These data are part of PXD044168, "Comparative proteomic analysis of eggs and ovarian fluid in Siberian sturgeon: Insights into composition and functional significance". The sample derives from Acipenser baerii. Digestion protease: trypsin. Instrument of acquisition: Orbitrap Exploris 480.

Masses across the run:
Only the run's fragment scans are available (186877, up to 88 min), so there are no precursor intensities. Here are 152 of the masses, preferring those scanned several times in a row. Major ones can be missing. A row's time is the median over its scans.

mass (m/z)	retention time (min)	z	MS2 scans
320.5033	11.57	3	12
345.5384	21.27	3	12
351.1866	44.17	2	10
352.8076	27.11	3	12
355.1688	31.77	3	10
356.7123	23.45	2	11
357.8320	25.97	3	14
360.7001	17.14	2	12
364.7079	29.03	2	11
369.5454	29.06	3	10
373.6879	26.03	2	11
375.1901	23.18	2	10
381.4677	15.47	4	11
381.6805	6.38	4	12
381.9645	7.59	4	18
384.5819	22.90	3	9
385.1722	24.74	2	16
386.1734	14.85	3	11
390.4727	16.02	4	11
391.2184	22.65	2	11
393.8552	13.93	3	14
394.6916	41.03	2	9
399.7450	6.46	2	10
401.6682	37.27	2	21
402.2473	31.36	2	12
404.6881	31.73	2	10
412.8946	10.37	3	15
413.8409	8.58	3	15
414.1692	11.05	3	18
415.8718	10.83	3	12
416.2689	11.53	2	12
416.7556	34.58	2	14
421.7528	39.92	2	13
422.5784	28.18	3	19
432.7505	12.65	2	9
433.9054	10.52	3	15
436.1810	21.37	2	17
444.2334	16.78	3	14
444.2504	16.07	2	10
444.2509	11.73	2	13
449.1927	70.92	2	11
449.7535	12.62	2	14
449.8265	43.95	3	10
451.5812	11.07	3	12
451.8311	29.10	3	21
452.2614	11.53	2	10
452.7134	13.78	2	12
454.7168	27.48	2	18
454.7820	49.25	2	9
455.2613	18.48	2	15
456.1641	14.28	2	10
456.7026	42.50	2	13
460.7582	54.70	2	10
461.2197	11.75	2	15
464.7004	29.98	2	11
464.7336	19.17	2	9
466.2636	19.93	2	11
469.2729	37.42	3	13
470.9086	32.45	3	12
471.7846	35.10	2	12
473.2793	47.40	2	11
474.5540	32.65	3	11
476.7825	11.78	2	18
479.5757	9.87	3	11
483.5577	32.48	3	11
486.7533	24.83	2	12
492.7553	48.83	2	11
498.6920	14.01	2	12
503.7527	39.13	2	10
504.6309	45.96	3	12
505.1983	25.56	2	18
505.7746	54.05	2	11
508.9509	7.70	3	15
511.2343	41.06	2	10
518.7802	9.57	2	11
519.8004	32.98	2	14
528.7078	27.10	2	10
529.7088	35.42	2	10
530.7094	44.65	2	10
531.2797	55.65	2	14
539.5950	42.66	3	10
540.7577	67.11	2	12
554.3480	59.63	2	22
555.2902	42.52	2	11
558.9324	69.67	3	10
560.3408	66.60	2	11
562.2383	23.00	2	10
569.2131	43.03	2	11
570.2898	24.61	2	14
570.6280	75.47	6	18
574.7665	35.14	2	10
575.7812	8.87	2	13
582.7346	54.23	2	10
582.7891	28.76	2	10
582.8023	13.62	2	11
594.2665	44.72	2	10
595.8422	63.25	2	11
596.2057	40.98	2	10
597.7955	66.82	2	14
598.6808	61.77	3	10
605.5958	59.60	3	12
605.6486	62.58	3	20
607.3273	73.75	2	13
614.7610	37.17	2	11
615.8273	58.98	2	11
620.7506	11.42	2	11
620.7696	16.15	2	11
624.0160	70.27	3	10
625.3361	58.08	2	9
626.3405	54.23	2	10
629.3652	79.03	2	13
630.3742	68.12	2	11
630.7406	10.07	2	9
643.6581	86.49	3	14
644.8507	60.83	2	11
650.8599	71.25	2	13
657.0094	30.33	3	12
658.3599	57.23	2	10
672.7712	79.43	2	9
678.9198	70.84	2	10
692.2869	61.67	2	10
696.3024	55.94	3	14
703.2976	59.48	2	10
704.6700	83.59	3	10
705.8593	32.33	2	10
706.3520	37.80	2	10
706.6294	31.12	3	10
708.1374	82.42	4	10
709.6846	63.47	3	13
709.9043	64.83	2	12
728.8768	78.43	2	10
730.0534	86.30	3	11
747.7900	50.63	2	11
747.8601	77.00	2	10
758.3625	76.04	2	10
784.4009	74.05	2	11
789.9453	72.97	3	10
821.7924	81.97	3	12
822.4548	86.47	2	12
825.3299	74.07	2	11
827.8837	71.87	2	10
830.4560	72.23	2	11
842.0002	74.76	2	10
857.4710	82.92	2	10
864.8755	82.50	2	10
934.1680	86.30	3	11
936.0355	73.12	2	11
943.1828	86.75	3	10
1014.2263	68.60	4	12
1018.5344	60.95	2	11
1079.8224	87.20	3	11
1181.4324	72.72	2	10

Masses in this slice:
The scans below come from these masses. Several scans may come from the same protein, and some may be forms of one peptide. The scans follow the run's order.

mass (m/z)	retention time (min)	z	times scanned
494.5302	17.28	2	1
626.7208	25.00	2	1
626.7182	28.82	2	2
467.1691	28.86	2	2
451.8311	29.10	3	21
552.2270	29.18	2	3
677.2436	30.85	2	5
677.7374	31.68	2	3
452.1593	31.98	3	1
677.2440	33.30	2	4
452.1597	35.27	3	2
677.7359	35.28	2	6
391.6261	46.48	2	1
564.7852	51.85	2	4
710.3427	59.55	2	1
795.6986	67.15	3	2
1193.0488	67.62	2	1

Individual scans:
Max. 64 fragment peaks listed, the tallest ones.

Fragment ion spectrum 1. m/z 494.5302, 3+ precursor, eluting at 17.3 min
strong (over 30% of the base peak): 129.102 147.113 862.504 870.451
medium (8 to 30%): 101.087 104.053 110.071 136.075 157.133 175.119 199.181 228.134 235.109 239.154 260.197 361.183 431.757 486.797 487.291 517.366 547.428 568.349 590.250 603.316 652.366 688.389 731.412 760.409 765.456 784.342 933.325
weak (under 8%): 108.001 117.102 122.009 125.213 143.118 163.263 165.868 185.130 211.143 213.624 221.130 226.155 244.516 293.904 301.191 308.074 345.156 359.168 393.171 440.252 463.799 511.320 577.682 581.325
Peptide: KTC(mmts)GLC(mmts)GHNDGER - 85%
Interpreted peaks:
ion	m/z
Imm-H	110.071
y1	175.119
y3	361.183
y5	590.250
y7	784.342
y8	933.325

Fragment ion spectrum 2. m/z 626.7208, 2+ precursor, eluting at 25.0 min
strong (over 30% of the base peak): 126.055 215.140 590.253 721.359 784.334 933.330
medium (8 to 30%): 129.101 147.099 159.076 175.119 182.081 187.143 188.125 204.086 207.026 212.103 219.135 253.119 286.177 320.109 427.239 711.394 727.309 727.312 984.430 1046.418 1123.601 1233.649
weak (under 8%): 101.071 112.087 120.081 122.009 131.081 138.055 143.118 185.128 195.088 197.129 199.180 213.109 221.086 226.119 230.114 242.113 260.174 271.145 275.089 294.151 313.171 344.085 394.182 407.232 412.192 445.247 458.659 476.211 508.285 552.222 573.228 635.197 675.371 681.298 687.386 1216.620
Relative to scan 1, this peptide measures about 229.14 Da lighter. Recurring here: that scan's y1, y5, y7 and y8.
Peptide: C(mmts)GLC(mmts)GHNDGER - 99%
Interpreted peaks:
ion	m/z
Imm-R-NH3	112.087
a1	122.009
y1	175.119
b2	207.026
b3	320.109
internal C(mmts)GH	344.085
y8-NH3^2	458.659
y4	476.211
y10^2	552.222
y5-NH3	573.228
y5	590.253
y6	727.312
y7	784.334
y8	933.330
y9	1046.418

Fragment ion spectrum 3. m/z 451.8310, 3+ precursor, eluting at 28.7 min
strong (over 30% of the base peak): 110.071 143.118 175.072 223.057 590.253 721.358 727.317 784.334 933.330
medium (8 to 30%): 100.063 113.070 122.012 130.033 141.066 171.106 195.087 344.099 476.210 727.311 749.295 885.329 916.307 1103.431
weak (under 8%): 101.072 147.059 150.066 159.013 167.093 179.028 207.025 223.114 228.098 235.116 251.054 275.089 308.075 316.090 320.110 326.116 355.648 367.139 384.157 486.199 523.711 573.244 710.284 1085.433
Against scan 2, this peptide measures about 101.04 Da heavier. Recurring here: scan 2's y4, y5, y6, y7 and y8. Shifted by that mass: scan 2's b2 to 308.075 (b3 here).
Peptide: TC(mmts)GLC(mmts)GHNDGER - 99%
Interpreted peaks:
ion	m/z
Imm-H	110.071
internal GH-CO	167.093
internal GH	195.087
internal C(mmts)G	207.025
a2	223.057
b2	251.054
b3	308.075
internal C(mmts)GL	320.110
y6-NH3^2	355.648
y7-NH3^2	384.157
y4	476.210
y9^2	523.711
y5	590.253
y6-NH3	710.284
y6	727.311
y7	784.334
y8-NH3	916.307
y8	933.330
y10-H2O	1085.433
y10	1103.431

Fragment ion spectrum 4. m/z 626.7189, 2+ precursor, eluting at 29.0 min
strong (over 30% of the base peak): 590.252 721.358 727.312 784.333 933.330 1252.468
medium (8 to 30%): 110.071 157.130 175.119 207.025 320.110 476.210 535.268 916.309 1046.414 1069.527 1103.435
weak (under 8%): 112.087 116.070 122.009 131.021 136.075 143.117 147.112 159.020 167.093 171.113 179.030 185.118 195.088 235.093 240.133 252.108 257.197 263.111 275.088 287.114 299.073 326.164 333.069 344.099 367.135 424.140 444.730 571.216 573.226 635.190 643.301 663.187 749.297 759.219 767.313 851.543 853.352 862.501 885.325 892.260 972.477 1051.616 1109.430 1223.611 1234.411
The same precursor as scan 2, but 4 min later. Recurring here: scan 2's b3, y1, y4, y5, y6, y7, y8 and y9.
Peptide: C(mmts)GLC(mmts)GHNDGER - 99%
Interpreted peaks:
ion	m/z
Imm-H	110.071
Imm-R-NH3	112.087
a1	122.009
internal GL-CO	143.117
internal GH-CO	167.093
internal GL	171.113
y1	175.119
a2	179.030
internal GH	195.088
b2	207.025
internal HN	252.108
y5-NH3^2	287.114
b3	320.110
internal HND	367.135
y4	476.210
y5-NH3	573.226
y5	590.252
a6	635.190
b6	663.187
y6	727.312
b7-H2O	759.219
y7-NH3	767.313
y7	784.333
b8	892.260
y8-NH3	916.309
y8	933.330
y9	1046.414
y10	1103.435

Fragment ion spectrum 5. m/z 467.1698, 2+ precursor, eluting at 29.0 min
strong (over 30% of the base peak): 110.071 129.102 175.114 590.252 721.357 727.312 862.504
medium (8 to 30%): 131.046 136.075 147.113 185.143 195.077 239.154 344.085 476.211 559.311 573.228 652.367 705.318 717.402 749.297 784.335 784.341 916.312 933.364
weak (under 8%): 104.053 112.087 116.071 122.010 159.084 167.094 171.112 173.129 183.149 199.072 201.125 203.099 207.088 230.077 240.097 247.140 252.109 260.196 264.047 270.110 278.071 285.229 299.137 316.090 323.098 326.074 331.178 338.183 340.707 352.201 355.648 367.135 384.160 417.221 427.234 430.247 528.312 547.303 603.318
Compared with scan 4, this peptide measures about 319.10 Da lighter. Recurring here: scan 4's y4, y5, y6 and y7. Moved by the same mass: scan 4's b6 to 344.085 (b3 here).
Peptide: C(mmts)GHNDGER - 98%
Interpreted peaks:
ion	m/z
Imm-H	110.071
Imm-R-NH3	112.087
a1	122.010
a3	316.090
b3-H2O	326.074
b3	344.085
y6-NH3^2	355.648
internal HND	367.135
y7-NH3^2	384.160
y4	476.211
y5-NH3	573.228
y5	590.252
y6	727.312
y7	784.335

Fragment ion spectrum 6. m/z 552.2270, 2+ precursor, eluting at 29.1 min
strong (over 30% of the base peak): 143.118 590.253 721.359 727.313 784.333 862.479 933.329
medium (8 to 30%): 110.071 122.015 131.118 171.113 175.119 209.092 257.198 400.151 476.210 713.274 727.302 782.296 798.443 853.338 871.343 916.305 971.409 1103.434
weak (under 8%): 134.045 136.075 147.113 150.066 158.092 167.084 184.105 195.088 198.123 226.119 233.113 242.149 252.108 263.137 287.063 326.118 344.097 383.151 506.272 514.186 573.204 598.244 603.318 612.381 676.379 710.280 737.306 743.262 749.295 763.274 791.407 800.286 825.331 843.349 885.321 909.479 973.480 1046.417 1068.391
Relative to scan 4, the neutral mass is about 148.98 Da lighter. Recurring here: that scan's y1, y4, y5, y6, y7, y8 and y9. Shifted by that mass: that scan's b8 to 743.262 (b7 here).
Peptide: GLC(mmts)GHNDGER - 90%
Interpreted peaks:
ion	m/z
Imm-H	110.071
a2	143.118
y1-NH3	158.092
b2	171.113
y1	175.119
internal GH	195.088
internal HN	252.108
y4	476.210
b5	514.186
y5	590.253
y6-NH3	710.280
y6	727.313
b7	743.262
y7	784.333
b8	800.286
y8-NH3	916.305
y8	933.329
y9	1046.417
p	1103.434

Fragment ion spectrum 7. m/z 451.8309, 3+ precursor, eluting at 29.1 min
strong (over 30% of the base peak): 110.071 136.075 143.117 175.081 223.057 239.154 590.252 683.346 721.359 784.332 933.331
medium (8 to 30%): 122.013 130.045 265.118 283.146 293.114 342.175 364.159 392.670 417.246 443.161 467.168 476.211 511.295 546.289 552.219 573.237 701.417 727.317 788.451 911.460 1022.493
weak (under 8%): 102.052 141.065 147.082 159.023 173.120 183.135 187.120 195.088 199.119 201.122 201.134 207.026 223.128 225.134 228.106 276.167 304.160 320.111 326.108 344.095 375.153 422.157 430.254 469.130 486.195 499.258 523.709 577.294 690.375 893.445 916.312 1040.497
Same precursor as scan 3 and at about the same time. Shared peaks include that scan's y4, y5, y6, y7, y8 and y9^2.
Peptide: TC(mmts)GLC(mmts)GHNDGER - 99%
Interpreted peaks:
ion	m/z
Imm-H	110.071
a2	223.057
y2	304.160
internal C(mmts)GL	320.111
y6^2	364.159
y7^2	392.670
y8^2	467.168
y4	476.211
y9^2	523.709
y10^2	552.219
y5	590.252
y6	727.317
y7	784.332
y8-NH3	916.312
y8	933.331

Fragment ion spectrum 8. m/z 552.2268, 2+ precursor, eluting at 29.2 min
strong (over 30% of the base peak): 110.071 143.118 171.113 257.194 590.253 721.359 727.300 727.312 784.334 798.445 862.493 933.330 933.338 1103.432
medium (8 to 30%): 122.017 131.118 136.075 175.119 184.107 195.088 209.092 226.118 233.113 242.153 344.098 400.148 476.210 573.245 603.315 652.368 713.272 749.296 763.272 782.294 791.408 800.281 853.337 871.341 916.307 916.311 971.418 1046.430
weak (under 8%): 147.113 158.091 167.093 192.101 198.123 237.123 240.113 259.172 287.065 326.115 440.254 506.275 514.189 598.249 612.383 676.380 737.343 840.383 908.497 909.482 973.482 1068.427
The same precursor as scan 6 and at about the same time. The peaks in common include scan 6's b5, b8, y1, y4, y5, y6, y7 and y8.
Peptide: GLC(mmts)GHNDGER - 90%
Interpreted peaks:
ion	m/z
Imm-H	110.071
a2	143.118
y1-NH3	158.091
internal GH-CO	167.093
b2	171.113
y1	175.119
internal GH	195.088
y4	476.210
b5	514.189
y5	590.253
y6	727.312
y7	784.334
b8	800.281
y8-NH3	916.307
y8	933.330
p	1103.432

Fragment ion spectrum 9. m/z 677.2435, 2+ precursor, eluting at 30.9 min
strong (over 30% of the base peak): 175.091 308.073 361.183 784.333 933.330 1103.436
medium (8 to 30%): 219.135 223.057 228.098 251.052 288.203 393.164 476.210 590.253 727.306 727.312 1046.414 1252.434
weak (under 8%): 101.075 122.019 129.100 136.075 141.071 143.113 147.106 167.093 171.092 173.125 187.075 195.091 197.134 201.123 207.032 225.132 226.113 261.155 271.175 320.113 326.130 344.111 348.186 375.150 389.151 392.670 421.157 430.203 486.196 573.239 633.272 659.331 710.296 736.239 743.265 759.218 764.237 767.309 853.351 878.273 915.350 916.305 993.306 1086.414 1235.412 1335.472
The same neutral mass as scan 3, in a different charge state, but 2 min later. Shared peaks include that scan's b2, b3, y4, y5, y6, y7, y8 and y10.
Peptide: TC(mmts)GLC(mmts)GHNDGER - 99%
Interpreted peaks:
ion	m/z
a2	223.057
b2	251.052
b3	308.073
y3	361.183
y7^2	392.670
a4	393.164
b4	421.157
y4	476.210
y5	590.253
y6	727.312
a7	736.239
b7	764.237
y7-NH3	767.309
y7	784.333
b8	878.273
y8-NH3	916.305
y8	933.330
b9	993.306
y9	1046.414
y10-NH3	1086.414
y10	1103.436
y11-NH3	1235.412
y11	1252.434

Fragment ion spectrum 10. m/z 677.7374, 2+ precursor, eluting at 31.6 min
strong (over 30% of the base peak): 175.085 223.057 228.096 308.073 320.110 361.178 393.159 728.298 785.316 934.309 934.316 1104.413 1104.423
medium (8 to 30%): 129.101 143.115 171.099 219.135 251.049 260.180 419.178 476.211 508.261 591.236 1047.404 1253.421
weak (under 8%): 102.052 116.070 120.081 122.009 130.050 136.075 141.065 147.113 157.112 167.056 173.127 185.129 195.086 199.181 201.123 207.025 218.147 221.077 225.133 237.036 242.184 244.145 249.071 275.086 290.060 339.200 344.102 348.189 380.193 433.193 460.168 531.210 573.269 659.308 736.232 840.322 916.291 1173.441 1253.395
Relative to scan 9, the neutral mass is about 0.99 Da heavier. Shared peaks include that scan's b2, b3, y3 and y4. Moved by the same mass, divided by the ion's charge: that scan's y5 to 591.236, y6 to 728.298, y7 to 785.316, y7^2 to 393.159, y8 to 934.316.
Peptide: TC(mmts)GLC(mmts)GHN(deam)DGER - 99%
Interpreted peaks:
ion	m/z
internal GH	195.086
internal C(mmts)G	207.025
a2	223.057
b2	251.049
b3-H2O	290.060
b3	308.073
internal C(mmts)GL	320.110
y3	361.178
y7^2	393.159
y4	476.211
y5	591.236
y6	728.298
y7	785.316
y8-H2O	916.291
y8	934.316
y9	1047.404
y10	1104.423
y11	1253.421

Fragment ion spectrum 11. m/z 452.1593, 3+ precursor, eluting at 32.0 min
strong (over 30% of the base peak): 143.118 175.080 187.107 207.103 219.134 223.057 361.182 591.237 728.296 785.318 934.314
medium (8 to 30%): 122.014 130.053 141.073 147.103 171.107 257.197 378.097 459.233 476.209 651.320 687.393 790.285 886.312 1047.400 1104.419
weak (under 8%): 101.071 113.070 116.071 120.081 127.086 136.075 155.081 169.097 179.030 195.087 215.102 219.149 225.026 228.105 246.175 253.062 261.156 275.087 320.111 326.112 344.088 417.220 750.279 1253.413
Same neutral mass as scan 10, in a different charge state and at about the same time. Shared peaks include that scan's y4, y5, y6, y7, y8, y9, y10 and y11.
Peptide: TC(mmts)GLC(mmts)GHN(deam)DGER - 99%
Interpreted peaks:
ion	m/z
internal GH	195.087
a2	223.057
internal C(mmts)GL	320.111
y3	361.182
y4	476.209
y5	591.237
y6	728.296
y7	785.318
y8	934.314
y9	1047.400
y10	1104.419
y11	1253.413

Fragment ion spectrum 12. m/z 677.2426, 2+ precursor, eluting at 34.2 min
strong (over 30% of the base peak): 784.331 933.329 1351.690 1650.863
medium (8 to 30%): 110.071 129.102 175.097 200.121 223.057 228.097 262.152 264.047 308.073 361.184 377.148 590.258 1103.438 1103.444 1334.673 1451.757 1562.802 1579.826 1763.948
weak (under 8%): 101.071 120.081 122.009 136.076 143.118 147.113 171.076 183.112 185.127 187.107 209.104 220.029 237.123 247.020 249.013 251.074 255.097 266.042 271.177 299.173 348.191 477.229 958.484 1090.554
Same neutral mass as scan 7, at another charge, but 5 min later. Recurring here: that scan's y5, y7 and y8.
Peptide: TC(mmts)GLC(mmts)GHNDGER - 99%
Interpreted peaks:
ion	m/z
Imm-H	110.071
a2	223.057
b3	308.073
y3	361.184
y5	590.258
y7	784.331
y8	933.329
y10	1103.438

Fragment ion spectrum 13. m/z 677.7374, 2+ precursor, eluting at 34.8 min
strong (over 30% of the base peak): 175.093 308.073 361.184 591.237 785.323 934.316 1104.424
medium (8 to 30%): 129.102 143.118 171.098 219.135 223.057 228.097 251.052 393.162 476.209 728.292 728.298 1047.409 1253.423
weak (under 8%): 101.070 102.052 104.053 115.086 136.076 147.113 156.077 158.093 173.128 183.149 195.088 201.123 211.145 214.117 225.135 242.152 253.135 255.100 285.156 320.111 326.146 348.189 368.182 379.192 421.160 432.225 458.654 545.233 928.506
Same precursor as scan 10, but 3 min later. Shared peaks include scan 10's y5, y6, y7, y7^2, y8, y9, y10 and y11.
Peptide: TC(mmts)GLC(mmts)GHN(deam)DGER - 99%
Interpreted peaks:
ion	m/z
y1-NH3	158.093
internal GH	195.088
a2	223.057
b2	251.052
b3	308.073
internal C(mmts)GL	320.111
y3	361.184
y7^2	393.162
b4	421.160
y8-H2O^2	458.654
y4	476.209
y5	591.237
y6	728.298
y7	785.323
y8	934.316
y9	1047.409
y10	1104.424
y11	1253.423

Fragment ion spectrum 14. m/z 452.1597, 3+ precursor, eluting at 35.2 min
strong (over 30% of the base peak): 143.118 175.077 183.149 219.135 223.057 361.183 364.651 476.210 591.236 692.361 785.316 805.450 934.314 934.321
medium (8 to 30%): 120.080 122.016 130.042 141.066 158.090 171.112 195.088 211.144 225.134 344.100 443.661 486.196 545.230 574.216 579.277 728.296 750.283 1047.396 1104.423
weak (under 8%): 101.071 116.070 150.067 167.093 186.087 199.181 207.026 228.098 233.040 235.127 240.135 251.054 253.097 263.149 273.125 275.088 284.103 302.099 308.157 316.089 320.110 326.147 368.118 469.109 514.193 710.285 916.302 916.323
The same precursor as scan 11, but 3 min later. The peaks in common include scan 11's y3, y4, y5, y6, y7, y8, y9 and y10.
Peptide: TC(mmts)GLC(mmts)GHN(deam)DGER - 99%
Interpreted peaks:
ion	m/z
internal GL-CO	143.118
y1-NH3	158.090
internal GH-CO	167.093
internal GL	171.112
internal GH	195.088
internal C(mmts)G	207.026
a2	223.057
b2-H2O	233.040
b2	251.054
internal DGE	302.099
internal C(mmts)GL	320.110
y3	361.183
y6^2	364.651
internal HN(deam)D	368.118
internal C(mmts)GLC(mmts)	469.109
y4	476.210
y5-NH3	574.216
y5	591.236
y6-H2O	710.285
y6	728.296
y7	785.316
y8-H2O	916.302
y8	934.314
y9	1047.396
y10	1104.423

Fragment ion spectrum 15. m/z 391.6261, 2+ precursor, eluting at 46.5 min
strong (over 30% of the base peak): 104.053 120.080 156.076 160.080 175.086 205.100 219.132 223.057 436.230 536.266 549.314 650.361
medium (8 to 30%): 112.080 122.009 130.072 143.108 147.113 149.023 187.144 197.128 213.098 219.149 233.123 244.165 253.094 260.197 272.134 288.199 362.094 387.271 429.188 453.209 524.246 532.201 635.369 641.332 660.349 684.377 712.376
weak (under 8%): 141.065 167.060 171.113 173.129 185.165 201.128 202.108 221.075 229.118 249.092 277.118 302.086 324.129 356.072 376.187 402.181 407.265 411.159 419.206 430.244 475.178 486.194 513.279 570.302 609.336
Against scan 12, this peptide measures about 571.23 Da lighter. Moved by the same mass: that scan's y7 to 213.098 (y2 here), y8 to 362.094 (y3 here), y10 to 532.201 (y5 here).
Peptide: TC(mmts)GLC(mmts)GH - 75%
Interpreted peaks:
ion	m/z
y1	156.076
y2	213.098
a2	223.057
y3	362.094
y4	475.178
y5	532.201

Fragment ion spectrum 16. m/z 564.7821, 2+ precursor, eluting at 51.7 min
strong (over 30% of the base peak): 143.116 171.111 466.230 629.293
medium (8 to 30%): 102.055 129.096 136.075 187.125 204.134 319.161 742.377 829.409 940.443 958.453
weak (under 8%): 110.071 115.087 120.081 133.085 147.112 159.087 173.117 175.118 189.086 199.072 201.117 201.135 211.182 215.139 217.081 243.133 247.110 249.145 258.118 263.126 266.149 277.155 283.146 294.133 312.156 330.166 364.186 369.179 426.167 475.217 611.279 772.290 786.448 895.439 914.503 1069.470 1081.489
Peptide: GLESLYFDGK - 99%
Interpreted peaks:
ion	m/z
Imm-E	102.055
Imm-F	120.081
Imm-Y	136.075
a2	143.116
y1	147.112
b2	171.111
internal ES-CO	189.086
internal ES-H2O	199.072
y2	204.134
internal LE-CO	215.139
internal ES	217.081
internal LE	243.133
internal LY	277.155
internal LES-H2O	312.156
y3	319.161
internal LES	330.166
internal SLY	364.186
b4-H2O	369.179
internal YFD	426.167
y4	466.230
y5-H2O	611.279
y5	629.293
y6	742.377
y7	829.409
y8-H2O	940.443
y8	958.453

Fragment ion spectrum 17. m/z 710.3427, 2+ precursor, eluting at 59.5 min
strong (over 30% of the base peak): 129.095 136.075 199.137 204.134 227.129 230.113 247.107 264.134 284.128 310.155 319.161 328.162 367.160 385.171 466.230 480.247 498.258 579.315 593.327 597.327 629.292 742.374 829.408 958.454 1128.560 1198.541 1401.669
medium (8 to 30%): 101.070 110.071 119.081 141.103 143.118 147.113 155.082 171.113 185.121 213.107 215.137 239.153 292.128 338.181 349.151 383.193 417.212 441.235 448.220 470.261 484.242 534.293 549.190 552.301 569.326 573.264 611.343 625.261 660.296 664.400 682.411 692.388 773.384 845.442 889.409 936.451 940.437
Compared with scan 16, the neutral mass is about 291.12 Da heavier. The peaks in common include that scan's y1, y2, y3, y4, y5, y6, y7 and y8.
Peptide: QYGLESLYFDGK - 99%
Interpreted peaks:
ion	m/z
a1	101.070
Imm-Y	136.075
internal GL-CO	143.118
y1	147.113
internal GL	171.113
y2	204.134
a2	264.134
b2	292.128
y3	319.161
b3	349.151
y4-H2O	448.220
y4	466.230
b5-H2O	573.264
y5	629.292
b6-H2O	660.296
y6	742.374
b7-H2O	773.384
y7	829.408
b8-H2O	936.451
y8-H2O	940.437
y8	958.454
y10	1128.560
b10-H2O	1198.541

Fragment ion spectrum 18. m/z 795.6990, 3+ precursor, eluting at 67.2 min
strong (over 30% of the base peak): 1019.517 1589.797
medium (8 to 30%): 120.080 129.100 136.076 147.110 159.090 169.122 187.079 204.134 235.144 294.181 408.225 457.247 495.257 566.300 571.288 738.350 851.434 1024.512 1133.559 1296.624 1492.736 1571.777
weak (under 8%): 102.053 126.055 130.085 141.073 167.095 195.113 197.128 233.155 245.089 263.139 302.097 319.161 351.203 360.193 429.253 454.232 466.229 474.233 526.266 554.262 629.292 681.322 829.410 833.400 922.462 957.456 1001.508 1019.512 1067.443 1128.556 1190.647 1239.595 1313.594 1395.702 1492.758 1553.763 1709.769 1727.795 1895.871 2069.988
Peptide: ADEGVSVSAQQYGLESLYFDGK with a sodium ion in place of a proton (+21.982 Da) (unlocalised) - 40%
Interpreted peaks:
ion	m/z
Imm-F	120.080
y1-NH3	130.085
Imm-Y	136.076
y2	204.134
y3	319.161
y4	466.229
y5	629.292
y7	829.410
y17^2	957.456
y11	1313.594
y15-H2O	1709.769
y15	1727.795
y17-H2O	1895.871
y19	2069.988

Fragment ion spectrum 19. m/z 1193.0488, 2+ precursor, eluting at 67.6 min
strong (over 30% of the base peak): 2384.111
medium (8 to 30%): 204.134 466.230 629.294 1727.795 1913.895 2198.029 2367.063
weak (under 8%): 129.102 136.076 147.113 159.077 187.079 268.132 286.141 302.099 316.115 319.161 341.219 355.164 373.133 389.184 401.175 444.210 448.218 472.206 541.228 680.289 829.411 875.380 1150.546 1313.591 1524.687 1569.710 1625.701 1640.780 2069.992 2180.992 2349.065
Relative to scan 17, this peptide measures about 965.41 Da heavier. Recurring here: that scan's y1, y2, y3, y4, y5 and y7.
Peptide: ADEGVSVSAQQYGLESLYFDGK, carrying a sodium ion in place of a proton (+21.982 Da) at an undetermined site - 90%
Interpreted peaks:
ion	m/z
y1-H2O	129.102
Imm-Y	136.076
y1	147.113
a2	159.077
y2	204.134
internal EGV-H2O	268.132
internal EGV	286.141
internal DEG	302.099
b3	316.115
y3	319.161
b4	373.133
a5	444.210
y4-H2O	448.218
y4	466.230
b5	472.206
b6-H2O	541.228
y5	629.294
y7	829.411
y10	1150.546
y11	1313.591
y13	1569.710
b16-H2O	1625.701
y14	1640.780
y15	1727.795
y17	1913.895
y19	2069.992
y20-H2O	2180.992

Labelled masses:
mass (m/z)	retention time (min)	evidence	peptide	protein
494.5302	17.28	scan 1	KTC(mmts)GLC(mmts)GHNDGER	Vitellogenin (E1AW13)
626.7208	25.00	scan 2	C(mmts)GLC(mmts)GHNDGER	Vitellogenin (E1AW13)
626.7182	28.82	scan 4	C(mmts)GLC(mmts)GHNDGER	Vitellogenin (E1AW13)
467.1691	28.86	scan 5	C(mmts)GHNDGER	Vitellogenin (E1AW13)
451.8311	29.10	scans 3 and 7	TC(mmts)GLC(mmts)GHNDGER	Vitellogenin (E1AW13)
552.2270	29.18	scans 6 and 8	GLC(mmts)GHNDGER	Vitellogenin (E1AW13)
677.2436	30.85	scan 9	TC(mmts)GLC(mmts)GHNDGER	Vitellogenin (E1AW13)
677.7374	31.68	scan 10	TC(mmts)GLC(mmts)GHN(deam)DGER	Vitellogenin (E1AW13)
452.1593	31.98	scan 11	TC(mmts)GLC(mmts)GHN(deam)DGER	Vitellogenin (E1AW13)
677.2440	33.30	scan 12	TC(mmts)GLC(mmts)GHNDGER	Vitellogenin (E1AW13)
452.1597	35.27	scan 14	TC(mmts)GLC(mmts)GHN(deam)DGER	Vitellogenin (E1AW13)
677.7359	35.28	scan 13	TC(mmts)GLC(mmts)GHN(deam)DGER	Vitellogenin (E1AW13)
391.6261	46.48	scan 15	TC(mmts)GLC(mmts)GH (uncertain)	Vitellogenin (E1AW13), if the peptide is right
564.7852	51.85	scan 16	GLESLYFDGK	Vitellogenin (E1AW13)
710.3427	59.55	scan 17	QYGLESLYFDGK	Vitellogenin (E1AW13)
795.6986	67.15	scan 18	ADEGVSVSAQQYGLESLYFDGK, carrying a sodium ion in place of a proton (+21.982 Da) at an undetermined site (only a guess)	Vitellogenin (E1AW13), if the peptide is right
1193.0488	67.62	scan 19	ADEGVSVSAQQYGLESLYFDGK + a sodium ion in place of a proton (+21.982 Da) (site open)	Vitellogenin (E1AW13)

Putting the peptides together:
- Scans 1, 2, 3, 4, 5, 6, 7, 8, 9, 10, 11, 12, 13, 14, 16, 17 and 19: 8 peptides of Vitellogenin (E1AW13, Acipenser baerii). These scans cover residues 1584-1605 and 1618-1630 of its 1669 residues. Scans 15 and 18 may belong here too.